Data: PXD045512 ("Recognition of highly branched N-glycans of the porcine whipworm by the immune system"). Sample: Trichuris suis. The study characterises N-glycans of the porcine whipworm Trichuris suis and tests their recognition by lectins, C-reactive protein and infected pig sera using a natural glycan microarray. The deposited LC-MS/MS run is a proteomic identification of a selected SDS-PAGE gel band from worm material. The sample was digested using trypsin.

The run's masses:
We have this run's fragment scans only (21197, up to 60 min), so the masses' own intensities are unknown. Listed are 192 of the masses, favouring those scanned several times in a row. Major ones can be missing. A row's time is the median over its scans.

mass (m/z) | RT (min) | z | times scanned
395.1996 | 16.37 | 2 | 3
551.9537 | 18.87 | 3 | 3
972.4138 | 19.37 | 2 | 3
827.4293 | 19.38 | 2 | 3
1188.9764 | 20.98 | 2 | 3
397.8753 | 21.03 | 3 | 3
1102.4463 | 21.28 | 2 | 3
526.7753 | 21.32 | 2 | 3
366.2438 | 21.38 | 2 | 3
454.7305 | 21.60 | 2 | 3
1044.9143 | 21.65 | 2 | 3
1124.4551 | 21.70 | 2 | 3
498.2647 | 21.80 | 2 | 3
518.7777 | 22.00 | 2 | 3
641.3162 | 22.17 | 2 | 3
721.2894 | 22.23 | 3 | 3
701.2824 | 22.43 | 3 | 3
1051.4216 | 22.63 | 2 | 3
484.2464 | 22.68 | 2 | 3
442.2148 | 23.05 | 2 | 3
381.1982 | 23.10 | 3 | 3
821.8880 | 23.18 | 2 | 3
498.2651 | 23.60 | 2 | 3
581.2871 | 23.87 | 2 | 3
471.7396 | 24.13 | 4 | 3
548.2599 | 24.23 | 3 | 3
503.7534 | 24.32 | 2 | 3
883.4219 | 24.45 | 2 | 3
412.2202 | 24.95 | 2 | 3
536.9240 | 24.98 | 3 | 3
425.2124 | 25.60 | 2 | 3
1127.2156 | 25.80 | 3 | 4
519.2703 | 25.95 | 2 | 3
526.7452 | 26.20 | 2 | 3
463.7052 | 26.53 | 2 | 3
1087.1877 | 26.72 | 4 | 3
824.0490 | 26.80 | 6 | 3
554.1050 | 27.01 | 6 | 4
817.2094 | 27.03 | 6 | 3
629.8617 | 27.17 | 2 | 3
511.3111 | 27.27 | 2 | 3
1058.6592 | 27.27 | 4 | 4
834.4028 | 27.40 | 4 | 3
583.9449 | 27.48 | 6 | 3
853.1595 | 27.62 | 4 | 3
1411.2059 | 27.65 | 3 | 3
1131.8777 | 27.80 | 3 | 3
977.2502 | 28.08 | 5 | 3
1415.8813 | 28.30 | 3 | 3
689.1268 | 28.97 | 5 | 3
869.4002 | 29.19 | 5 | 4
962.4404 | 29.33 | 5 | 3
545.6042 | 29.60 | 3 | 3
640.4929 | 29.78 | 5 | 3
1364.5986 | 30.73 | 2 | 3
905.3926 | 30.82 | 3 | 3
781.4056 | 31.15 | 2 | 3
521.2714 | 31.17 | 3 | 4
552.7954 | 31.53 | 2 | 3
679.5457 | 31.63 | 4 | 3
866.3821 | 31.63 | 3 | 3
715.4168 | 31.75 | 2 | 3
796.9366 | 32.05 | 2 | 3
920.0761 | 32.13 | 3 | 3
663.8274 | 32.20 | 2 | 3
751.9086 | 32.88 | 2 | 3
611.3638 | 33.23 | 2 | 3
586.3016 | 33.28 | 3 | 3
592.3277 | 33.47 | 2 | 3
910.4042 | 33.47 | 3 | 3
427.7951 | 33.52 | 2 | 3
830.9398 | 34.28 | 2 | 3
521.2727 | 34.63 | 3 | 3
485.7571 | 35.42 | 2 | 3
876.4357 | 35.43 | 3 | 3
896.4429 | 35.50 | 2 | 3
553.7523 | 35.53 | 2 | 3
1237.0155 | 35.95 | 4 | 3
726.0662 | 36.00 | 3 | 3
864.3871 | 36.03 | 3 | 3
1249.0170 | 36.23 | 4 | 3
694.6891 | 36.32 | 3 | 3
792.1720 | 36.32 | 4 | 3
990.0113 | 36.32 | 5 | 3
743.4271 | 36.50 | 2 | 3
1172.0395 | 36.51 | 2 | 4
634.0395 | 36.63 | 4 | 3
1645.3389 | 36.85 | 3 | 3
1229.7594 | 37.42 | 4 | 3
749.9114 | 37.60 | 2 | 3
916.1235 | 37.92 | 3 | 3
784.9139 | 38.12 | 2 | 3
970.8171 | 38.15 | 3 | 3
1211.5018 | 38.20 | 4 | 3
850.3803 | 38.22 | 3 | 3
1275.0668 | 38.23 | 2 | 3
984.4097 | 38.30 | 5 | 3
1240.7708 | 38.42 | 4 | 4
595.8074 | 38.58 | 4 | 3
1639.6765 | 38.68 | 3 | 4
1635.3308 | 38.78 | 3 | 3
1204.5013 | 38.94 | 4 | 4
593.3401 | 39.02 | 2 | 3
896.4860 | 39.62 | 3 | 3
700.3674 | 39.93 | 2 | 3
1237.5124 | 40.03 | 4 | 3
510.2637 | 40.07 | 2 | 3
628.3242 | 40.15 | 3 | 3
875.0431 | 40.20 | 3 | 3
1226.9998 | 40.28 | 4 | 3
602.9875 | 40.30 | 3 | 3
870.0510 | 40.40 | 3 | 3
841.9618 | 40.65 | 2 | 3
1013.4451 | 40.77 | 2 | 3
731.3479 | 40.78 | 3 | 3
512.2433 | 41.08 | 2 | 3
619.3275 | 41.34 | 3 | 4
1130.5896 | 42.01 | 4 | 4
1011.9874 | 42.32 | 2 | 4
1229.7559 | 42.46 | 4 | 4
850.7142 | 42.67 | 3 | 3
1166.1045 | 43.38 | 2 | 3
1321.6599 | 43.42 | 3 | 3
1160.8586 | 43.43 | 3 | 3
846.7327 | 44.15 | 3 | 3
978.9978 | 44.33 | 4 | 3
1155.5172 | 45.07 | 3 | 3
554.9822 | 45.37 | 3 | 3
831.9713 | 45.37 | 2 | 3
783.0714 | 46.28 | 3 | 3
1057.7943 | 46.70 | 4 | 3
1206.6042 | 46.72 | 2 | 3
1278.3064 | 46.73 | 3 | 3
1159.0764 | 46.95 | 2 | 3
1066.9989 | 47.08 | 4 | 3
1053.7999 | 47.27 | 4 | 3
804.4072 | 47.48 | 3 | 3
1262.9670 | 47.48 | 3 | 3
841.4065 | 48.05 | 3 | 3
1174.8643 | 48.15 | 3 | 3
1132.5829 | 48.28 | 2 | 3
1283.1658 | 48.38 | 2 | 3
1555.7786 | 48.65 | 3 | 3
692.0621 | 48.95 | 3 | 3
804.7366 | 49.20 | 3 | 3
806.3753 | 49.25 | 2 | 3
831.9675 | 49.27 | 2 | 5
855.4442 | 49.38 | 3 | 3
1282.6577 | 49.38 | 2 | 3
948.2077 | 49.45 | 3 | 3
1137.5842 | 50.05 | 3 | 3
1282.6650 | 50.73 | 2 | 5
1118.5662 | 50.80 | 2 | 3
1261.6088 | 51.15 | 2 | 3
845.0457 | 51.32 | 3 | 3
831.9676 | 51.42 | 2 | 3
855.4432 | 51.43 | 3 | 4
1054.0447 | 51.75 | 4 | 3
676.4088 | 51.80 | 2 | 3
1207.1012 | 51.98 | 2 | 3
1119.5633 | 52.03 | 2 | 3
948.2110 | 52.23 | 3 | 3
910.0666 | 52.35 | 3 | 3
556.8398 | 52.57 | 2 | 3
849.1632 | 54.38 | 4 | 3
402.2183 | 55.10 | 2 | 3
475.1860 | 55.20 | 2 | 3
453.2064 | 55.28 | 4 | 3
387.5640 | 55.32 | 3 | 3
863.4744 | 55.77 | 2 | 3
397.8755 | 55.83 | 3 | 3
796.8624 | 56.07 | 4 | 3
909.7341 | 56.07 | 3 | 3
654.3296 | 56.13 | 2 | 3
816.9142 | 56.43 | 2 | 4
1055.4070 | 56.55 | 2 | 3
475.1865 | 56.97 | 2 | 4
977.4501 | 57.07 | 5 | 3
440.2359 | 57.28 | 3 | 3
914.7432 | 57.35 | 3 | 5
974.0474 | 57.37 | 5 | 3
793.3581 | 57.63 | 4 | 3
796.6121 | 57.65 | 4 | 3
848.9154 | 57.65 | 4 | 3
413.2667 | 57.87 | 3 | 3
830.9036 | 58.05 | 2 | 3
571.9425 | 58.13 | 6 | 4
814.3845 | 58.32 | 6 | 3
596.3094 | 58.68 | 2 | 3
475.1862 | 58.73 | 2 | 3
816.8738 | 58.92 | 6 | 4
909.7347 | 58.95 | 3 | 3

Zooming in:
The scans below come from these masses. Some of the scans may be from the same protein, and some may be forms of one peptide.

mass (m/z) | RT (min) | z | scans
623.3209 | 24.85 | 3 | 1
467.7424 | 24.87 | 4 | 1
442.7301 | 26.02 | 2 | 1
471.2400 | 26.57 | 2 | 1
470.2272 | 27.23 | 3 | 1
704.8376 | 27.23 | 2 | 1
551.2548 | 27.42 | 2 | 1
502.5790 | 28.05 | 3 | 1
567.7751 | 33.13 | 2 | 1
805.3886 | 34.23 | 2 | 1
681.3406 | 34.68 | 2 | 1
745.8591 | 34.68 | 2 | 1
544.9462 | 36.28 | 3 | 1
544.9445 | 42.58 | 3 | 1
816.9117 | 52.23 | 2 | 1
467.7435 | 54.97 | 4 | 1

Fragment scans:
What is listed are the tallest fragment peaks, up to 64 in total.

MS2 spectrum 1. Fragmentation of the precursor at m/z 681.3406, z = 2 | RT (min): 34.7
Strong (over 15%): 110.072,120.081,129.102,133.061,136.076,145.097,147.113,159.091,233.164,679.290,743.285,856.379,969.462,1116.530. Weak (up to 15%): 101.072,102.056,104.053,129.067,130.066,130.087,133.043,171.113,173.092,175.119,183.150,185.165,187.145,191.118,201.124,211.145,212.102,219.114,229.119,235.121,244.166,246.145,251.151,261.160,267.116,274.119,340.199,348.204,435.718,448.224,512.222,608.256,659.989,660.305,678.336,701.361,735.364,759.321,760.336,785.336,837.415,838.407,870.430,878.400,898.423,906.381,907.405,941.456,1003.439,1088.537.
Best match: LPHLGC(cam)GYAFIN - 0.99
From: Uncharacterized protein (M514_10152, A0A085N0C9)
What each peak is: 120.081 Imm-F; 110.072 Imm-H; 136.076 Imm-Y; 133.061 y1; 969.462 b9; 1116.530 b10; 233.164 internal FI-CO; 246.145 y2; 898.423 b8; 235.121 internal PH; 348.204 b3; 1088.537 a10; 183.150 a2; 229.119 y2-NH3; 191.118 internal AF-CO; 870.430 a8; 251.151 internal HL; 211.145 b2; 219.114 internal AF; 133.043 Imm-C(cam); 678.336 b6; 735.364 b7; 171.113 internal LG; 261.160 internal FI

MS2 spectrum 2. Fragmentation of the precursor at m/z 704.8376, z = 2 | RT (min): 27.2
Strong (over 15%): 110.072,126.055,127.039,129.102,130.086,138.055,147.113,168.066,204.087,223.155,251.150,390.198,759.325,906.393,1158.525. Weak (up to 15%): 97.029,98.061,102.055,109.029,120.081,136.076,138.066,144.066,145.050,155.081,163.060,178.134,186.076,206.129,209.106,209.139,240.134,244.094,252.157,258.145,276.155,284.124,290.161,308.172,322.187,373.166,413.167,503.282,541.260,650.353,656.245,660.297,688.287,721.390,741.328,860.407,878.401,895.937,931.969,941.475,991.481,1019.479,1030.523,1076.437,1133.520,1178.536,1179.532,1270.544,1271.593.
Best match: HLGC(cam)GYAFINEK - 0.99
From: Uncharacterized protein (M514_10152, A0A085N0C9)
What each peak is: 110.072 Imm-H; 223.155 a2; 251.150 b2; 129.102 y1-H2O; 906.393 b8; 390.198 y3; 147.113 y1; 1158.525 y10; 759.325 b7; 130.086 y1-NH3; 120.081 Imm-F; 258.145 y2-H2O; 503.282 y4; 650.353 y5; 276.155 y2; 290.161 b3-H2O; 688.287 b6; 878.401 a8; 1019.479 b9; 721.390 y6; 136.076 Imm-Y; 102.055 Imm-E; 941.475 y8; 660.297 a6; 1133.520 b10; 244.094 internal NE; 991.481 a9; 308.172 b3

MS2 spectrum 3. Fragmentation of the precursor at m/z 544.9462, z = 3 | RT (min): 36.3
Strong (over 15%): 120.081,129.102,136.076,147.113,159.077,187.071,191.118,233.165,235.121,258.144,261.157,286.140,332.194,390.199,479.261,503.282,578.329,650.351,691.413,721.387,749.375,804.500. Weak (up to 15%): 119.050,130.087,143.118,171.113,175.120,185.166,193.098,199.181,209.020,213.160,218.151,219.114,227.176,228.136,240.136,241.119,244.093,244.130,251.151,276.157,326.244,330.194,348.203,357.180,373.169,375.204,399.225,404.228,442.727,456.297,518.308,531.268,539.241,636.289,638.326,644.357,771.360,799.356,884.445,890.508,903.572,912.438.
Against scan 2, this peptide measures about 224.16 Da heavier. Shared peaks include scan 2's y1, y2, y3, y4, y5 and y6. Shifted by that mass: scan 2's b6 to 912.438 (b8 here).
Best match: LPHLGC(pam)GYAFINEK - 0.75
From: Uncharacterized protein (M514_10152, A0A085N0C9), if the peptide is right
What each peak is: 136.076 Imm-Y; 120.081 Imm-F; 721.387 y6; 129.102 y1-H2O; 390.199 y3; 650.351 y5; 503.282 y4; 147.113 y1; 332.194 internal AFI; 258.144 y2-H2O; 191.118 internal AF-CO; 749.375 b7; 235.121 internal PH; 373.169 y3-NH3; 130.087 y1-NH3; 219.114 internal AF; 276.157 y2; 636.289 internal PHLGC(pam)G; 244.093 internal NE; 171.113 internal LG; 348.203 b3; 251.151 internal HL; 884.445 y7; 912.438 b8; 442.727 y7(2+); 518.308 b5; 375.204 internal FIN; 330.194 b3-H2O; 228.136 internal IN; 143.118 internal LG-CO

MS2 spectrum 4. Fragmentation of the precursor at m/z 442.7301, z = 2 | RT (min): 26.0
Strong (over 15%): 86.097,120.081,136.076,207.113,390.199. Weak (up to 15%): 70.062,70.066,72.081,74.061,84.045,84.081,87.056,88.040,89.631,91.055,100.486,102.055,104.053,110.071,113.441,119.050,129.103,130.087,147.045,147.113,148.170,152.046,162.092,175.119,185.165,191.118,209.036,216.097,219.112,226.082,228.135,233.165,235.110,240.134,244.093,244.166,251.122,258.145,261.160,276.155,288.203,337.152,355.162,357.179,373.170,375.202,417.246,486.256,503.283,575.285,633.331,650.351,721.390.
Compared with scan 2, the neutral mass is about 524.21 Da lighter. Shared peaks include scan 2's y1, y2, y3, y4, y5 and y6. Shifted by that mass: scan 2's b7 to 235.110 (b2 here).
Best match: YAFINEK - 0.99
From: Uncharacterized protein (M514_10152, A0A085N0C9)
What each peak is: 136.076 Imm-Y; 207.113 a2; 120.081 Imm-F; 390.199 y3; 86.097 Imm-L/I; 129.103 y1-H2O; 650.351 y5; 235.110 b2; 147.113 y1; 84.081 Imm-K-NH3; 503.283 y4; 276.155 y2; 373.170 y3-NH3; 233.165 internal FI-CO; 258.145 y2-H2O; 721.390 y6; 244.093 internal NE; 219.112 internal AF; 375.202 internal FIN; 130.087 y1-NH3; 261.160 internal FI; 228.135 internal IN; 191.118 internal AF-CO; 84.045 Imm-E-H2O; 226.082 internal NE-H2O; 102.055 Imm-E; 486.256 y4-NH3; 216.097 internal NE-CO; 357.179 internal INE; 633.331 y5-NH3; 87.056 Imm-N

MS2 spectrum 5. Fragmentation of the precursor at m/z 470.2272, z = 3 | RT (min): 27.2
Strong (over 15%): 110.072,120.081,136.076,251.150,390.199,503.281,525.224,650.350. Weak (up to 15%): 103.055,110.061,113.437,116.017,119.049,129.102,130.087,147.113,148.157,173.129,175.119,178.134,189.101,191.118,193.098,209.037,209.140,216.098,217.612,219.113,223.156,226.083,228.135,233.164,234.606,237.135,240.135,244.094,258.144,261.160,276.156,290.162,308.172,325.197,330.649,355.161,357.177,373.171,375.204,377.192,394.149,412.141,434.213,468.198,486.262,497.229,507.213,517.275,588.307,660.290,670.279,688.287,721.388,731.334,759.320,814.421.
Same neutral mass as scan 2, at another charge and at about the same time. Recurring here: that scan's b6, b7, y1, y2, y3, y4, y5 and y6.
Best match: HLGC(cam)GYAFINEK - 0.99
From: Uncharacterized protein (M514_10152, A0A085N0C9)
What each peak is: 136.076 Imm-Y; 120.081 Imm-F; 525.224 b5; 110.072 Imm-H; 390.199 y3; 503.281 y4; 251.150 b2; 650.350 y5; 721.388 y6; 129.102 y1-H2O; 688.287 b6; 373.171 y3-NH3; 147.113 y1; 223.156 a2; 191.118 internal AF-CO; 660.290 a6; 497.229 a5; 258.144 y2-H2O; 276.156 y2; 233.164 internal FI-CO; 434.213 y7-NH3(2+); 219.113 internal AF; 130.087 y1-NH3; 244.094 internal NE; 759.320 b7; 261.160 internal FI; 468.198 b4; 375.204 internal FIN; 228.135 internal IN; 290.162 b3-H2O; 731.334 a7; 226.083 internal NE-H2O; 308.172 b3; 216.098 internal NE-CO; 234.606 b4(2+); 507.213 b5-H2O; 357.177 internal INE; 486.262 y4-NH3; 670.279 b6-H2O

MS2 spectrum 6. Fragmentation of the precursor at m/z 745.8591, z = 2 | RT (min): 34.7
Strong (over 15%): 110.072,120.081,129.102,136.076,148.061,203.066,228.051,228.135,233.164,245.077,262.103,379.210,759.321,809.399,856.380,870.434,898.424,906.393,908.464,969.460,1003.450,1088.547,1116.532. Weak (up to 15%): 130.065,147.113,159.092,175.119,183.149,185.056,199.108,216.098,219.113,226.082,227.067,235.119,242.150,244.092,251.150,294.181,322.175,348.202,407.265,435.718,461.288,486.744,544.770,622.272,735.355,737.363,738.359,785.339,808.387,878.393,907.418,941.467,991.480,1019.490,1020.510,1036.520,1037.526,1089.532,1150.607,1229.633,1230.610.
Relative to scan 1, this peptide measures about 129.04 Da heavier. The peaks in common include scan 1's b3, b7, b8, b9 and b10. Shifted by that mass: that scan's y1 to 262.103 (y2 here).
Best match: LPHLGC(cam)GYAFINE - 0.99
From: Uncharacterized protein (M514_10152, A0A085N0C9)
What each peak is: 120.081 Imm-F; 1116.532 b10; 969.460 b9; 262.103 y2; 245.077 y2-NH3; 136.076 Imm-Y; 110.072 Imm-H; 898.424 b8; 228.135 internal IN; 148.061 y1; 870.434 a8; 941.467 a9; 348.202 b3; 235.119 internal PH; 251.150 internal HL; 244.092 y2-H2O; 461.288 b4; 183.149 a2; 735.355 b7; 219.113 internal AF; 622.272 internal PHLGC(cam)G

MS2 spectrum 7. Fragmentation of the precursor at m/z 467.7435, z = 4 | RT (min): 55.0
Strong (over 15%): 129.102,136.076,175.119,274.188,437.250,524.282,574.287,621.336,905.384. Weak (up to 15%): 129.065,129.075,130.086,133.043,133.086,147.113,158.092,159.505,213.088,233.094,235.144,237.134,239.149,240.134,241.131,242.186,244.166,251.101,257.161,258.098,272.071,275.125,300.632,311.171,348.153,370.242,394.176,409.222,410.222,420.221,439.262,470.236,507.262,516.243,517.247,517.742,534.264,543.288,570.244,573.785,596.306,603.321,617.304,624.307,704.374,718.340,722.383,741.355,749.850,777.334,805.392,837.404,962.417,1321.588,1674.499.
Best match: LKQC(cam)FTRPDTPSYVR - 0.99
From: Uncharacterized protein (M514_10152, A0A085N0C9)
What each peak is: 524.282 y4; 136.076 Imm-Y; 175.119 y1; 621.336 y5; 437.250 y3; 274.188 y2; 574.287 b9(2+)+i; 311.171 y5(2+); 603.321 y5-H2O; 573.785 b9(2+); 242.186 b2; 257.161 y2-NH3; 470.236 internal TRPD; 722.383 y6; 624.307 b10(2+); 370.242 b3; 158.092 y1-NH3; 596.306 y10(2+); 133.043 Imm-C(cam); 348.153 internal PSY; 741.355 y12-NH3(2+); 507.262 y4-NH3; 704.374 y6-H2O; 837.404 y7; 749.850 y12(2+); 251.101 internal SY; 213.088 internal PD; 233.094 internal SY-H2O; 420.221 y3-NH3

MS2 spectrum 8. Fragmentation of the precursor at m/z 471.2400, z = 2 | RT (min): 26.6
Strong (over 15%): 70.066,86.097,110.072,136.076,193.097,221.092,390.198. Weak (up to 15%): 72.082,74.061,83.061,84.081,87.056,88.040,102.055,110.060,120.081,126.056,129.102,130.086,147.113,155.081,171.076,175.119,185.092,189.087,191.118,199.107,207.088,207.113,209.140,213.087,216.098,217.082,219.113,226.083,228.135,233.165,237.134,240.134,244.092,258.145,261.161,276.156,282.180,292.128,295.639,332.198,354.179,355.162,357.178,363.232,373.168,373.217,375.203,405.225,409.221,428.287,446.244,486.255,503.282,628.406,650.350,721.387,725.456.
Against scan 4, the neutral mass is about 57.02 Da heavier. Shared peaks include scan 4's y1, y2, y3, y4, y5 and y6. Moved by the same mass: that scan's b2 to 292.128 (b3 here).
Best match: GYAFINEK - 0.99
From: Uncharacterized protein (M514_10152, A0A085N0C9)
What each peak is: 193.097 a2; 136.076 Imm-Y; 221.092 b2; 390.198 y3; 86.097 Imm-L/I; 721.387 y6; 503.282 y4; 120.081 Imm-F; 650.350 y5; 219.113 internal AF; 147.113 y1; 129.102 y1-H2O; 84.081 Imm-K-NH3; 373.168 y3-NH3; 258.145 y2-H2O; 191.118 internal AF-CO; 276.156 y2; 292.128 b3; 233.165 internal FI-CO; 130.086 y1-NH3; 228.135 internal IN; 244.092 internal NE; 261.161 internal FI; 375.203 internal FIN; 357.178 internal INE; 226.083 internal NE-H2O; 332.198 internal AFI; 102.055 Imm-E; 486.255 y4-NH3; 216.098 internal NE-CO; 87.056 Imm-N

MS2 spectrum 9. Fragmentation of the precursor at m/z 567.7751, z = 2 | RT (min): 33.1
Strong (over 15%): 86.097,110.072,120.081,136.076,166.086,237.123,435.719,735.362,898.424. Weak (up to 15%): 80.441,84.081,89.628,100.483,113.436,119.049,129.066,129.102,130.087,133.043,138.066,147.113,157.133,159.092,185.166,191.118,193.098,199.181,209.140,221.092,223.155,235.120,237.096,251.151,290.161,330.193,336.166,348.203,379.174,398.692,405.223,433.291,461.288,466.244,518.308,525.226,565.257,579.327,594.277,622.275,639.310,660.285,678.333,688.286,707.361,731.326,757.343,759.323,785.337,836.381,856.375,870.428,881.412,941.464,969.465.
Against scan 1, this peptide measures about 227.13 Da lighter. The peaks in common include that scan's b3, b6, b7, b8 and b9.
Best match: LPHLGC(cam)GYAF - 0.99
From: Uncharacterized protein (M514_10152, A0A085N0C9)
What each peak is: 166.086 y1; 120.081 Imm-F; 86.097 Imm-L/I; 136.076 Imm-Y; 237.123 y2; 110.072 Imm-H; 735.362 b7; 898.424 b8; 870.428 a8; 348.203 b3; 235.120 internal PH; 622.275 internal PHLGC(cam)G; 251.151 internal HL; 969.465 b9; 193.098 internal GY-CO; 461.288 b4; 223.155 internal HL-CO; 330.193 b3-H2O; 941.464 a9; 433.291 a4; 518.308 b5; 221.092 internal GY; 678.333 b6; 133.043 Imm-C(cam); 405.223 internal PHLG; 565.257 internal PHLGC(cam)

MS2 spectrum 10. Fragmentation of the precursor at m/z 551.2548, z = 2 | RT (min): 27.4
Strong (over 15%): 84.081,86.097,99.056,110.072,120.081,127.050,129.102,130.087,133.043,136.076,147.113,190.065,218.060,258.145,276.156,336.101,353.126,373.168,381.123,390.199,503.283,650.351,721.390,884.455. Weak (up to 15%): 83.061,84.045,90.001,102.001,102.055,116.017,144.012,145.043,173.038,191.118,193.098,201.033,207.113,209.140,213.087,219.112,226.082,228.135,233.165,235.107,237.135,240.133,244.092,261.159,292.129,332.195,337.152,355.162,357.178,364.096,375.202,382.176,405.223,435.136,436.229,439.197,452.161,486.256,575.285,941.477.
Against scan 8, this peptide measures about 160.03 Da heavier. Recurring here: that scan's y1, y2, y3, y4, y5 and y6. Moved by the same mass: scan 8's b2 to 381.123 (b3 here), b3 to 452.161 (b4 here).
Best match: C(cam)GYAFINEK - 0.99
From: Uncharacterized protein (M514_10152, A0A085N0C9)
What each peak is: 218.060 b2; 136.076 Imm-Y; 381.123 b3; 390.199 y3; 133.043 a1; 721.390 y6; 86.097 Imm-L/I; 650.351 y5; 503.283 y4; 84.081 Imm-K-NH3; 147.113 y1; 129.102 y1-H2O; 190.065 a2; 373.168 y3-NH3; 276.156 y2; 130.087 y1-NH3; 258.145 y2-H2O; 120.081 Imm-F; 353.126 a3; 884.455 y7; 382.176 internal YAF; 219.112 internal AF; 941.477 y8; 292.129 internal GYA; 244.092 internal NE; 233.165 internal FI-CO; 235.107 internal YA; 228.135 internal IN; 207.113 internal YA-CO; 191.118 internal AF-CO; 84.045 Imm-E-H2O; 452.161 b4; 102.055 Imm-E; 375.202 internal FIN; 357.178 internal INE; 261.159 internal FI; 439.197 internal GYAF; 486.256 y4-NH3; 332.195 internal AFI; 226.082 internal NE-H2O

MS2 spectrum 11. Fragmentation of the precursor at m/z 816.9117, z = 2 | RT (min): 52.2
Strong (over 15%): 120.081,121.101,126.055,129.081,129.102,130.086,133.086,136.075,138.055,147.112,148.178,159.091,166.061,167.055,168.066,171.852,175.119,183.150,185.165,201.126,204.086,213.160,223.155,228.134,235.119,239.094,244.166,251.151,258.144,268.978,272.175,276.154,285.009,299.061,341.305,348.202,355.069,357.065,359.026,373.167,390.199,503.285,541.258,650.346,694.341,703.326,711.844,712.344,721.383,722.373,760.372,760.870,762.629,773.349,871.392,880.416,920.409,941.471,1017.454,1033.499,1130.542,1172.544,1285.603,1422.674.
Against scan 2, this peptide measures about 224.15 Da heavier. Shared peaks include that scan's y1, y2, y3, y4, y5, y6 and y8. Shifted by that mass: that scan's b8 to 1130.542 (b10 here).
Best match: LPHLGC(pam)GYAFINEK - 0.75
From: Uncharacterized protein (M514_10152, A0A085N0C9), if the peptide is right
What each peak is: 129.102 y1-H2O; 120.081 Imm-F; 147.112 y1; 136.075 Imm-Y; 1172.544 y10; 348.202 b3; 390.199 y3; 712.344 y12(2+)+i; 130.086 y1-NH3; 711.844 y12(2+); 183.150 a2; 1130.542 b10; 503.285 y4; 760.870 y13(2+)+i; 258.144 y2-H2O; 1285.603 y11; 941.471 y8; 760.372 y13(2+); 650.346 y5; 373.167 y3-NH3; 276.154 y2; 1422.674 y12; 703.326 y12-NH3(2+); 721.383 y6

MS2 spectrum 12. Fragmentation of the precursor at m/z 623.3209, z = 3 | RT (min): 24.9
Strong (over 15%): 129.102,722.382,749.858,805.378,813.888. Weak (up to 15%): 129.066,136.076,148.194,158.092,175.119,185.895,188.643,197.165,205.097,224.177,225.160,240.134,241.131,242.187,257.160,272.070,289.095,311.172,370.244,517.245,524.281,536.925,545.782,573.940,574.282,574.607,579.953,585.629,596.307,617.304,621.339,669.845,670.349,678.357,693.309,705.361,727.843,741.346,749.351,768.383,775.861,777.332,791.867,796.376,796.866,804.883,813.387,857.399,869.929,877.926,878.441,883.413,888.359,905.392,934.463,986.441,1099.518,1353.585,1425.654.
The same neutral mass as scan 7, at another charge, but 30 min earlier. Recurring here: that scan's b3, y1, y4, y5, y5(2+), y6, y10(2+) and y12(2+).
Best match: LKQC(cam)FTRPDTPSYVR - 0.99
From: Uncharacterized protein (M514_10152, A0A085N0C9)
What each peak is: 813.888 y13(2+); 749.858 y12(2+); 722.382 y6; 805.378 y13-NH3(2+); 934.463 y8; 175.119 y1; 670.349 y11(2+)+i; 669.845 y11(2+); 804.883 y13-H2O(2+); 242.187 b2; 585.629 y14(3+); 370.244 b3; 621.339 y5; 877.926 y14(2+); 596.307 y10(2+); 225.160 b2-NH3; 524.281 y4; 136.076 Imm-Y; 741.346 y12-NH3(2+); 257.160 y2-NH3; 545.782 y9(2+); 289.095 internal QC(cam); 705.361 y6-NH3; 158.092 y1-NH3; 311.172 y5(2+); 224.177 b2-H2O

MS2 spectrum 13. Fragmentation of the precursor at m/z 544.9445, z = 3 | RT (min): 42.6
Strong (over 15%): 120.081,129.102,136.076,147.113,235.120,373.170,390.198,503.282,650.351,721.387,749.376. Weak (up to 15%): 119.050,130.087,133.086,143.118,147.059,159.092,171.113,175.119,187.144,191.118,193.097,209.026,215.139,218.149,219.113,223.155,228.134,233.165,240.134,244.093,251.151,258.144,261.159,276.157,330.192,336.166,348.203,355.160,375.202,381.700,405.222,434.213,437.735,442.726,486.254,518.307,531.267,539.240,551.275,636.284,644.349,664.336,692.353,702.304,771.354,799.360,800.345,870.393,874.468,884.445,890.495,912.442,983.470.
Compared with scan 2, this peptide measures about 224.15 Da heavier. Recurring here: that scan's y1, y2, y3, y4, y5 and y6. Shifted by that mass: that scan's b6 to 912.442 (b8 here), b7 to 983.470 (b9 here).
Best match: LPHLGC(pam)GYAFINEK - 0.90
From: Uncharacterized protein (M514_10152, A0A085N0C9)
What each peak is: 136.076 Imm-Y; 120.081 Imm-F; 650.351 y5; 721.387 y6; 390.198 y3; 503.282 y4; 749.376 b7; 129.102 y1-H2O; 235.120 internal PH; 147.113 y1; 373.170 y3-NH3; 191.118 internal AF-CO; 442.726 y7(2+); 258.144 y2-H2O; 276.157 y2; 219.113 internal AF; 912.442 b8; 233.165 internal FI-CO; 348.203 b3; 130.087 y1-NH3; 244.093 internal NE; 251.151 internal HL; 375.202 internal FIN; 884.445 y7; 228.134 internal IN; 983.470 b9; 171.113 internal LG; 405.222 internal PHLG; 261.159 internal FI; 330.192 b3-H2O; 223.155 internal HL-CO; 518.307 b5; 486.254 y4-NH3; 434.213 y7-NH3(2+); 143.118 internal LG-CO; 692.353 b6

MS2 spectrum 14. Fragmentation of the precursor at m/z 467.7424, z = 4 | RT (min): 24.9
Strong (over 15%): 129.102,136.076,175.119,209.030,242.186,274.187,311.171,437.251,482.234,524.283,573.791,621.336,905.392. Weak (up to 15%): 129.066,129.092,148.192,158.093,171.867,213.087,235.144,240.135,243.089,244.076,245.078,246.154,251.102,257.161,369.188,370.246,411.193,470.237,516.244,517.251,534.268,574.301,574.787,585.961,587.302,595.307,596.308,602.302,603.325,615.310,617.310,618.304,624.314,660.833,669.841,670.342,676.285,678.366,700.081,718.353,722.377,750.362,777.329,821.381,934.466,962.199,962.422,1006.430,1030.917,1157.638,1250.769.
The same neutral mass as scan 12, at another charge and at about the same time. The peaks in common include that scan's y1, y4, y5, y5(2+), y6, y8, y10(2+) and y11(2+).
Best match: LKQC(cam)FTRPDTPSYVR - 0.99
From: Uncharacterized protein (M514_10152, A0A085N0C9)
What each peak is: 524.283 y4; 437.251 y3; 175.119 y1; 621.336 y5; 274.187 y2; 136.076 Imm-Y; 573.791 b9(2+); 242.186 b2; 311.171 y5(2+); 257.161 y2-NH3; 596.308 y10(2+); 603.325 y5-H2O; 624.314 b10(2+); 213.087 internal PD; 251.102 internal SY; 934.466 y8; 470.237 internal TRPD; 370.246 b3; 722.377 y6; 670.342 y11(2+)+i; 615.310 b10-H2O(2+); 660.833 y11-H2O(2+); 587.302 y10-H2O(2+); 669.841 y11(2+); 369.188 internal RPD; 158.093 y1-NH3

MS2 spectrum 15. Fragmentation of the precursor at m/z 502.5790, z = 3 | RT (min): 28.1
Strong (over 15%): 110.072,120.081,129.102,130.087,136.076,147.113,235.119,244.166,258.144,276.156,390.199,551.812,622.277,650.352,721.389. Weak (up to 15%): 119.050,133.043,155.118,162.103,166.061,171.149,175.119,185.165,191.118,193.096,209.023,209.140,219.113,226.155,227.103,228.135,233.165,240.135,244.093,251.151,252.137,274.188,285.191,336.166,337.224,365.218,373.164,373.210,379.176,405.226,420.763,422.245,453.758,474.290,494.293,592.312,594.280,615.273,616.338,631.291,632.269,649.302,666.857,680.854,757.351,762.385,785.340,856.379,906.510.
Relative to scan 2, the neutral mass is about 97.05 Da heavier. Recurring here: scan 2's y1, y2, y3, y5 and y6. Shifted by that mass: that scan's b3 to 405.226 (b4 here), b6 to 785.340 (b7 here), b7 to 856.379 (b8 here).
Best match: PHLGC(cam)GYAFINEK - 0.99
From: Uncharacterized protein (M514_10152, A0A085N0C9)
What each peak is: 136.076 Imm-Y; 120.081 Imm-F; 129.102 y1-H2O; 110.072 Imm-H; 622.277 b6; 147.113 y1; 390.199 y3; 130.087 y1-NH3; 650.352 y5; 235.119 b2; 721.389 y6; 258.144 y2-H2O; 276.156 y2; 594.280 a6; 405.226 b4; 785.340 b7; 191.118 internal AF-CO; 219.113 internal AF; 757.351 a7; 244.093 internal NE; 228.135 internal IN; 856.379 b8; 251.151 internal HL; 133.043 Imm-C(cam)

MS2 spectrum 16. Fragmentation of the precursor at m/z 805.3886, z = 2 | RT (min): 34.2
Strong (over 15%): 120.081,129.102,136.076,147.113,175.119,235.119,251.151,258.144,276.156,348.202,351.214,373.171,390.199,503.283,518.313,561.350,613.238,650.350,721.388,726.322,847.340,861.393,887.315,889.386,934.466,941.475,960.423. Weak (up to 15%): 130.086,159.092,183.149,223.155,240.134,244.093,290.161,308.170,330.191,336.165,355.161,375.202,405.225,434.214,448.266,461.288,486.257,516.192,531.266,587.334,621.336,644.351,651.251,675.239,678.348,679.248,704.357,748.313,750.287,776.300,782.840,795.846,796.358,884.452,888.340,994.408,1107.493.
Relative to scan 13, this peptide measures about 23.05 Da lighter. Shared peaks include that scan's b5, y1, y2, y3, y4, y5, y6 and y7. Moved by the same mass: that scan's b7 to 726.322, b8 to 889.386, b9 to 960.423.
Best match: LPHLGC(triox)GYAFINEK - 0.90
From: Uncharacterized protein (M514_10152, A0A085N0C9)
What each peak is: 390.199 y3; 650.350 y5; 503.283 y4; 721.388 y6; 941.475 y8; 373.171 y3-NH3; 147.113 y1; 258.144 y2-H2O; 129.102 y1-H2O; 613.238 internal PHLGC(triox)G; 861.393 a8; 136.076 Imm-Y; 276.156 y2; 348.202 b3; 235.119 internal PH; 726.322 b7; 960.423 b9; 120.081 Imm-F; 251.151 internal HL; 889.386 b8; 518.313 b5; 884.452 y7; 130.086 y1-NH3; 244.093 internal NE; 1107.493 b10; 330.191 b3-H2O; 308.170 internal HLG; 223.155 internal HL-CO; 434.214 y7-NH3(2+); 183.149 a2; 405.225 internal PHLG; 375.202 internal FIN; 486.257 y4-NH3; 461.288 b4; 704.357 y6-NH3

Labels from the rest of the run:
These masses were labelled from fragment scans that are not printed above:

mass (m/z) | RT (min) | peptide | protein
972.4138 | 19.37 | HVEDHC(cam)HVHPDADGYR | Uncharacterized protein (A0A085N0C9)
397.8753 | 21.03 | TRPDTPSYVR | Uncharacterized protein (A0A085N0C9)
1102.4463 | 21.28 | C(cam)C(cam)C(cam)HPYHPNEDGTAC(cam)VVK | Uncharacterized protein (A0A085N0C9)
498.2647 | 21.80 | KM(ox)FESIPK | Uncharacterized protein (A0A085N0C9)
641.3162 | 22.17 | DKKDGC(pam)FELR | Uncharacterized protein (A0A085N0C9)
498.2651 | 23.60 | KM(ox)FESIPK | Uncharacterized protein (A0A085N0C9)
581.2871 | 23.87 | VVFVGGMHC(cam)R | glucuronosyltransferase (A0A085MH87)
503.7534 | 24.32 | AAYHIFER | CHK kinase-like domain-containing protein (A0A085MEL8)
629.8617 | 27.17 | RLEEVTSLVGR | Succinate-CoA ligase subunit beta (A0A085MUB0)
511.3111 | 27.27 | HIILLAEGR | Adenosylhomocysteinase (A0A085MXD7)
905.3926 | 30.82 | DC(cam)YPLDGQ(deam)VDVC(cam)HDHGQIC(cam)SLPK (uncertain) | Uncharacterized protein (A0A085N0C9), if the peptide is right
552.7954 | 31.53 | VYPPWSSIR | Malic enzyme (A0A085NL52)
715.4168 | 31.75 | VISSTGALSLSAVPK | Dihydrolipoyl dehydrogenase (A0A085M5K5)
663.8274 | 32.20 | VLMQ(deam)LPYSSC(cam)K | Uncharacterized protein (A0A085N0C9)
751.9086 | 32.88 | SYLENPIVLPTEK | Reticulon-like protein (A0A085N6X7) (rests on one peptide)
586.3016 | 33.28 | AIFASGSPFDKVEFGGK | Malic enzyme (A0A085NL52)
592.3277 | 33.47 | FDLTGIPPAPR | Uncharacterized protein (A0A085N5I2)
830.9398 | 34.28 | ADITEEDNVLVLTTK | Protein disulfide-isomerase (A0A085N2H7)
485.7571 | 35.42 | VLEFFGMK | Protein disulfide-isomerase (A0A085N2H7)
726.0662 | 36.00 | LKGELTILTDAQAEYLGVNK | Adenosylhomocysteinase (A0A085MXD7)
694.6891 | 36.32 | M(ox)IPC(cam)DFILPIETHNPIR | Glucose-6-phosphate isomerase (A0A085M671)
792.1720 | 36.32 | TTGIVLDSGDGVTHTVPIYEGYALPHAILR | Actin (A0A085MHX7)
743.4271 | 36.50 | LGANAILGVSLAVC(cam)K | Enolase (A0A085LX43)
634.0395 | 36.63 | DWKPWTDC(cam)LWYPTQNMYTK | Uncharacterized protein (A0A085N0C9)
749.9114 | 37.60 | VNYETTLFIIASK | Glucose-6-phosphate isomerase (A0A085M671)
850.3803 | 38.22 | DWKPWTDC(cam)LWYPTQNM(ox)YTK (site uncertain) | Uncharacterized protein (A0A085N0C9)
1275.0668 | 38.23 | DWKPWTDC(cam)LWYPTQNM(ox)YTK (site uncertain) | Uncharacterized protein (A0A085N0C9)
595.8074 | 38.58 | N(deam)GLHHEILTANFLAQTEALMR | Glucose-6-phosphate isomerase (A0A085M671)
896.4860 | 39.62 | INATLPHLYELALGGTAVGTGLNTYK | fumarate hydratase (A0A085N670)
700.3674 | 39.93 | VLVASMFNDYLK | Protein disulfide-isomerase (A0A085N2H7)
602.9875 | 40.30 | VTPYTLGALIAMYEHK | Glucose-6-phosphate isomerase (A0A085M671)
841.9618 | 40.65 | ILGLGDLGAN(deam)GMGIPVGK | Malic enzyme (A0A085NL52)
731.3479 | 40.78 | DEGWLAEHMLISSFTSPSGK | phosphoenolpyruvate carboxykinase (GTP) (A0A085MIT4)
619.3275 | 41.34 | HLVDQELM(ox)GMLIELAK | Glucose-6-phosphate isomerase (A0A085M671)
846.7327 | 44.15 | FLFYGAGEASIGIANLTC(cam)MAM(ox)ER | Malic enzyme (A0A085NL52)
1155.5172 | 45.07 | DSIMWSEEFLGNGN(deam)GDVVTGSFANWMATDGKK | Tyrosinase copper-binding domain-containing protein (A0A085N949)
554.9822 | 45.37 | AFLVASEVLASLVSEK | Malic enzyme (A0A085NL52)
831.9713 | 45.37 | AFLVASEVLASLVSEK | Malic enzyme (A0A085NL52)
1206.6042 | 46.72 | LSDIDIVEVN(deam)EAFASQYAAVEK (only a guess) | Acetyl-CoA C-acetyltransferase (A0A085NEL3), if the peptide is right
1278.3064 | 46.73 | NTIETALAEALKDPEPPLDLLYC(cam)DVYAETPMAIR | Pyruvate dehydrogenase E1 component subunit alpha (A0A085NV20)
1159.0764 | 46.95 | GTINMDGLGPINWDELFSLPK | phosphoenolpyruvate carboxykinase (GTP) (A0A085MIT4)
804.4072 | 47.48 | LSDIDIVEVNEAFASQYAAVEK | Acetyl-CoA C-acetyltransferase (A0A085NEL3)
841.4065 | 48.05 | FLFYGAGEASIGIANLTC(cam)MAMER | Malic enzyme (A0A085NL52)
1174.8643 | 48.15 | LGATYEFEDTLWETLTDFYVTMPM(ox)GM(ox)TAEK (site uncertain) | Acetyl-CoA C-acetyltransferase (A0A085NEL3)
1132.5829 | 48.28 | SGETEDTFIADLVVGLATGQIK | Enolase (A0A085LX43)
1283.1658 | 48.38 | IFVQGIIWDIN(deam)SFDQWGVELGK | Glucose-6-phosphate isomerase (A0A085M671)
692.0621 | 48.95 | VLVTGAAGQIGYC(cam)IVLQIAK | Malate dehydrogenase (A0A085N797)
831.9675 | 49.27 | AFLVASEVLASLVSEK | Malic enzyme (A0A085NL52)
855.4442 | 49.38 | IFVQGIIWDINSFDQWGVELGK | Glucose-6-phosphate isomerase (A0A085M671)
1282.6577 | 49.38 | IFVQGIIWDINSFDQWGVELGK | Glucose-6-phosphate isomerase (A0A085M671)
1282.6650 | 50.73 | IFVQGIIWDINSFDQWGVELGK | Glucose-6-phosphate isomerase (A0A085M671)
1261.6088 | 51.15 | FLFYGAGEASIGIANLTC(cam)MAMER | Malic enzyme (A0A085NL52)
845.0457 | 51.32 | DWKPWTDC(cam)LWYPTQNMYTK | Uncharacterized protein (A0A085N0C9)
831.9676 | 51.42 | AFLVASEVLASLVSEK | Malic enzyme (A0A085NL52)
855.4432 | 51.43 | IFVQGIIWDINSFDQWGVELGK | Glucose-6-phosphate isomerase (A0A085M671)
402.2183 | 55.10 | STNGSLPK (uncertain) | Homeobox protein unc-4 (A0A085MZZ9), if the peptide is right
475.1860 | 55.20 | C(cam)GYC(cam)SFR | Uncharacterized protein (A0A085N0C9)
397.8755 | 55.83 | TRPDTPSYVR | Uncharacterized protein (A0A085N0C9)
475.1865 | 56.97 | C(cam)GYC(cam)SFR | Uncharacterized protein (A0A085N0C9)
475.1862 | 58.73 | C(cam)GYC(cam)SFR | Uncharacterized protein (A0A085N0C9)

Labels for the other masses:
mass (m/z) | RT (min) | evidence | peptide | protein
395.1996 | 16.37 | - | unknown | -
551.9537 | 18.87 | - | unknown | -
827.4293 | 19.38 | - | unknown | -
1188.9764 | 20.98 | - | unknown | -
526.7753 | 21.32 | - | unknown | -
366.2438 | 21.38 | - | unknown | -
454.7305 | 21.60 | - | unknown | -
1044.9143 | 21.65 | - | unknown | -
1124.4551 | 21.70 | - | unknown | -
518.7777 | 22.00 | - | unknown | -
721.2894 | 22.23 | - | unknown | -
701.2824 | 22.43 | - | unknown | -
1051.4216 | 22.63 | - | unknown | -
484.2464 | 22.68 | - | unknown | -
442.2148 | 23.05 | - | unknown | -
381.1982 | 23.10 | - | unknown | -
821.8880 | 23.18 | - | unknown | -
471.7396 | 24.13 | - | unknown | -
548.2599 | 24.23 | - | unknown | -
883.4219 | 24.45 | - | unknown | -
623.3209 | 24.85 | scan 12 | LKQC(cam)FTRPDTPSYVR | Uncharacterized protein (A0A085N0C9)
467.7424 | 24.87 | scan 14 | LKQC(cam)FTRPDTPSYVR | Uncharacterized protein (A0A085N0C9)
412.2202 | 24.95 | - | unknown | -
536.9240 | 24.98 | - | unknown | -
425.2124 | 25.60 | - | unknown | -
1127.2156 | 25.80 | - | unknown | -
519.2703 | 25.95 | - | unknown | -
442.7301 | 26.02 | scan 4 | YAFINEK | Uncharacterized protein (A0A085N0C9)
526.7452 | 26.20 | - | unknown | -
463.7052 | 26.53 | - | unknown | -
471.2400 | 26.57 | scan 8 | GYAFINEK | Uncharacterized protein (A0A085N0C9)
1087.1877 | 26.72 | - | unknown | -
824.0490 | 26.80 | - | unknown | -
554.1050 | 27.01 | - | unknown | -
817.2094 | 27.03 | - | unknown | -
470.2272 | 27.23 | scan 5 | HLGC(cam)GYAFINEK | Uncharacterized protein (A0A085N0C9)
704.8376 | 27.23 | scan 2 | HLGC(cam)GYAFINEK | Uncharacterized protein (A0A085N0C9)
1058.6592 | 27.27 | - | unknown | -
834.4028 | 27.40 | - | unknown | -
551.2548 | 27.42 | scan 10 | C(cam)GYAFINEK | Uncharacterized protein (A0A085N0C9)
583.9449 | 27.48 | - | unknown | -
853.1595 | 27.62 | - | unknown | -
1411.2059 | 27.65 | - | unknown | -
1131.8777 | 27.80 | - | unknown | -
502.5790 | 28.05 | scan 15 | PHLGC(cam)GYAFINEK | Uncharacterized protein (A0A085N0C9)
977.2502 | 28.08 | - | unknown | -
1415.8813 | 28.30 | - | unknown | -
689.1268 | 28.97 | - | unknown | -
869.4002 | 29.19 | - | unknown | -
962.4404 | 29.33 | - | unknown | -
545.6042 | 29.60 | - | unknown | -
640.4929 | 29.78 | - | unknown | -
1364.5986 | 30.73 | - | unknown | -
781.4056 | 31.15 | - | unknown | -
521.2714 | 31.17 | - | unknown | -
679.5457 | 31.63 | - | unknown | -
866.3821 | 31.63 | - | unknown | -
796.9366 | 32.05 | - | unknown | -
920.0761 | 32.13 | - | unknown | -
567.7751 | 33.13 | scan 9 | LPHLGC(cam)GYAF | Uncharacterized protein (A0A085N0C9)
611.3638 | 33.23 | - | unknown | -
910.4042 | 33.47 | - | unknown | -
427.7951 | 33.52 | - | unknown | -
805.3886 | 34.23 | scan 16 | LPHLGC(triox)GYAFINEK | Uncharacterized protein (A0A085N0C9)
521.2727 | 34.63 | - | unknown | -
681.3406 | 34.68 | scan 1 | LPHLGC(cam)GYAFIN | Uncharacterized protein (A0A085N0C9)
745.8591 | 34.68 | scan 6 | LPHLGC(cam)GYAFINE | Uncharacterized protein (A0A085N0C9)
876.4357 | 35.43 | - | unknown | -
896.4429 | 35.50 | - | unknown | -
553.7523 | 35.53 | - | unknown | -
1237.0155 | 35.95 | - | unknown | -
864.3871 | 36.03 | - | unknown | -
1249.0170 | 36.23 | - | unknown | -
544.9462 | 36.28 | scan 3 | LPHLGC(pam)GYAFINEK (uncertain) | Uncharacterized protein (A0A085N0C9), if the peptide is right
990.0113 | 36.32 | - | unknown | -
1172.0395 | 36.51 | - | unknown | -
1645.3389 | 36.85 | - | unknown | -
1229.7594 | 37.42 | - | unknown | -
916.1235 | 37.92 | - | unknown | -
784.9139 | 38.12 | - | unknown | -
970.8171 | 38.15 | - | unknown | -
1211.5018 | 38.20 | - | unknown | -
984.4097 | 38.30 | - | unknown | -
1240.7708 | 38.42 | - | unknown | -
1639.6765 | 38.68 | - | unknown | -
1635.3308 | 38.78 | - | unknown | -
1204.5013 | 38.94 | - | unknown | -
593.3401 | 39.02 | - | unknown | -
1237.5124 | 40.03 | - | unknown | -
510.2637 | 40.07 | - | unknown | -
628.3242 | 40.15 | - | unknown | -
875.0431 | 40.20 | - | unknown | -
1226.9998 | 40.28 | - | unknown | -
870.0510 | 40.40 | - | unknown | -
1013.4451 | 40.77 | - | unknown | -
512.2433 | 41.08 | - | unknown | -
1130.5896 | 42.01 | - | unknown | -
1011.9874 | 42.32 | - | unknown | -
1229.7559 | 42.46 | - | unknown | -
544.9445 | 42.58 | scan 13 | LPHLGC(pam)GYAFINEK | Uncharacterized protein (A0A085N0C9)
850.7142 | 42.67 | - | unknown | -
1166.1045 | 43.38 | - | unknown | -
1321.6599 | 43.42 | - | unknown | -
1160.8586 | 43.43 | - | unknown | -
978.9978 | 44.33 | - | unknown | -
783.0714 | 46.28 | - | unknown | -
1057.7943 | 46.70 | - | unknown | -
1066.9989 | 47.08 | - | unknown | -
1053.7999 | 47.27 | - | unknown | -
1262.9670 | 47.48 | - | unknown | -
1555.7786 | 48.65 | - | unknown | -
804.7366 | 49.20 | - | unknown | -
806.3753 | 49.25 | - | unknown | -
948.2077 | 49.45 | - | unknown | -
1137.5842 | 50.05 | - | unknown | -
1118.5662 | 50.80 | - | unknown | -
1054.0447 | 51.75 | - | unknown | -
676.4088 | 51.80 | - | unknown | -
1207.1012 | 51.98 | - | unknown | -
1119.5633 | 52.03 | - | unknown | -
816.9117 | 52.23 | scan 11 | LPHLGC(pam)GYAFINEK (uncertain) | Uncharacterized protein (A0A085N0C9), if the peptide is right
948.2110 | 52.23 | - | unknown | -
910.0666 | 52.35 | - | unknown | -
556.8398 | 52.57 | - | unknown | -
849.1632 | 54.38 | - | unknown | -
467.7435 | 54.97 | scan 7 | LKQC(cam)FTRPDTPSYVR | Uncharacterized protein (A0A085N0C9)
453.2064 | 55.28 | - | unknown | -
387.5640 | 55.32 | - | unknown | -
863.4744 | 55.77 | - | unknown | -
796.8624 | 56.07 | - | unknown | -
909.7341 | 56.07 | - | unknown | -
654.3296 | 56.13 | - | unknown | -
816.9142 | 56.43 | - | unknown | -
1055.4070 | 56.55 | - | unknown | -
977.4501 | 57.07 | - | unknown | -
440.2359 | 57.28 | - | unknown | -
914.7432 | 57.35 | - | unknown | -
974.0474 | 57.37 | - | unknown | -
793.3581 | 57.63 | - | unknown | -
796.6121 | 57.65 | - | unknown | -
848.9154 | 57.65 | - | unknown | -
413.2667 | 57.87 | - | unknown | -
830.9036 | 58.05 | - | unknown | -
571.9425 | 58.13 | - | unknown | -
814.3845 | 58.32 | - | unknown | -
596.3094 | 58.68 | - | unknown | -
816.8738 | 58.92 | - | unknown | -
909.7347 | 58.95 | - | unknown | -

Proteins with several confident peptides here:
- Scans 1, 2, 4, 5, 6, 7, 8, 9, 10, 12, 13, 14, 15 and 16: 10 peptides of Uncharacterized protein (M514_10152, A0A085N0C9). These scans cover residues 119-147 of its 408 residues. Scans 3 and 11 may belong here too.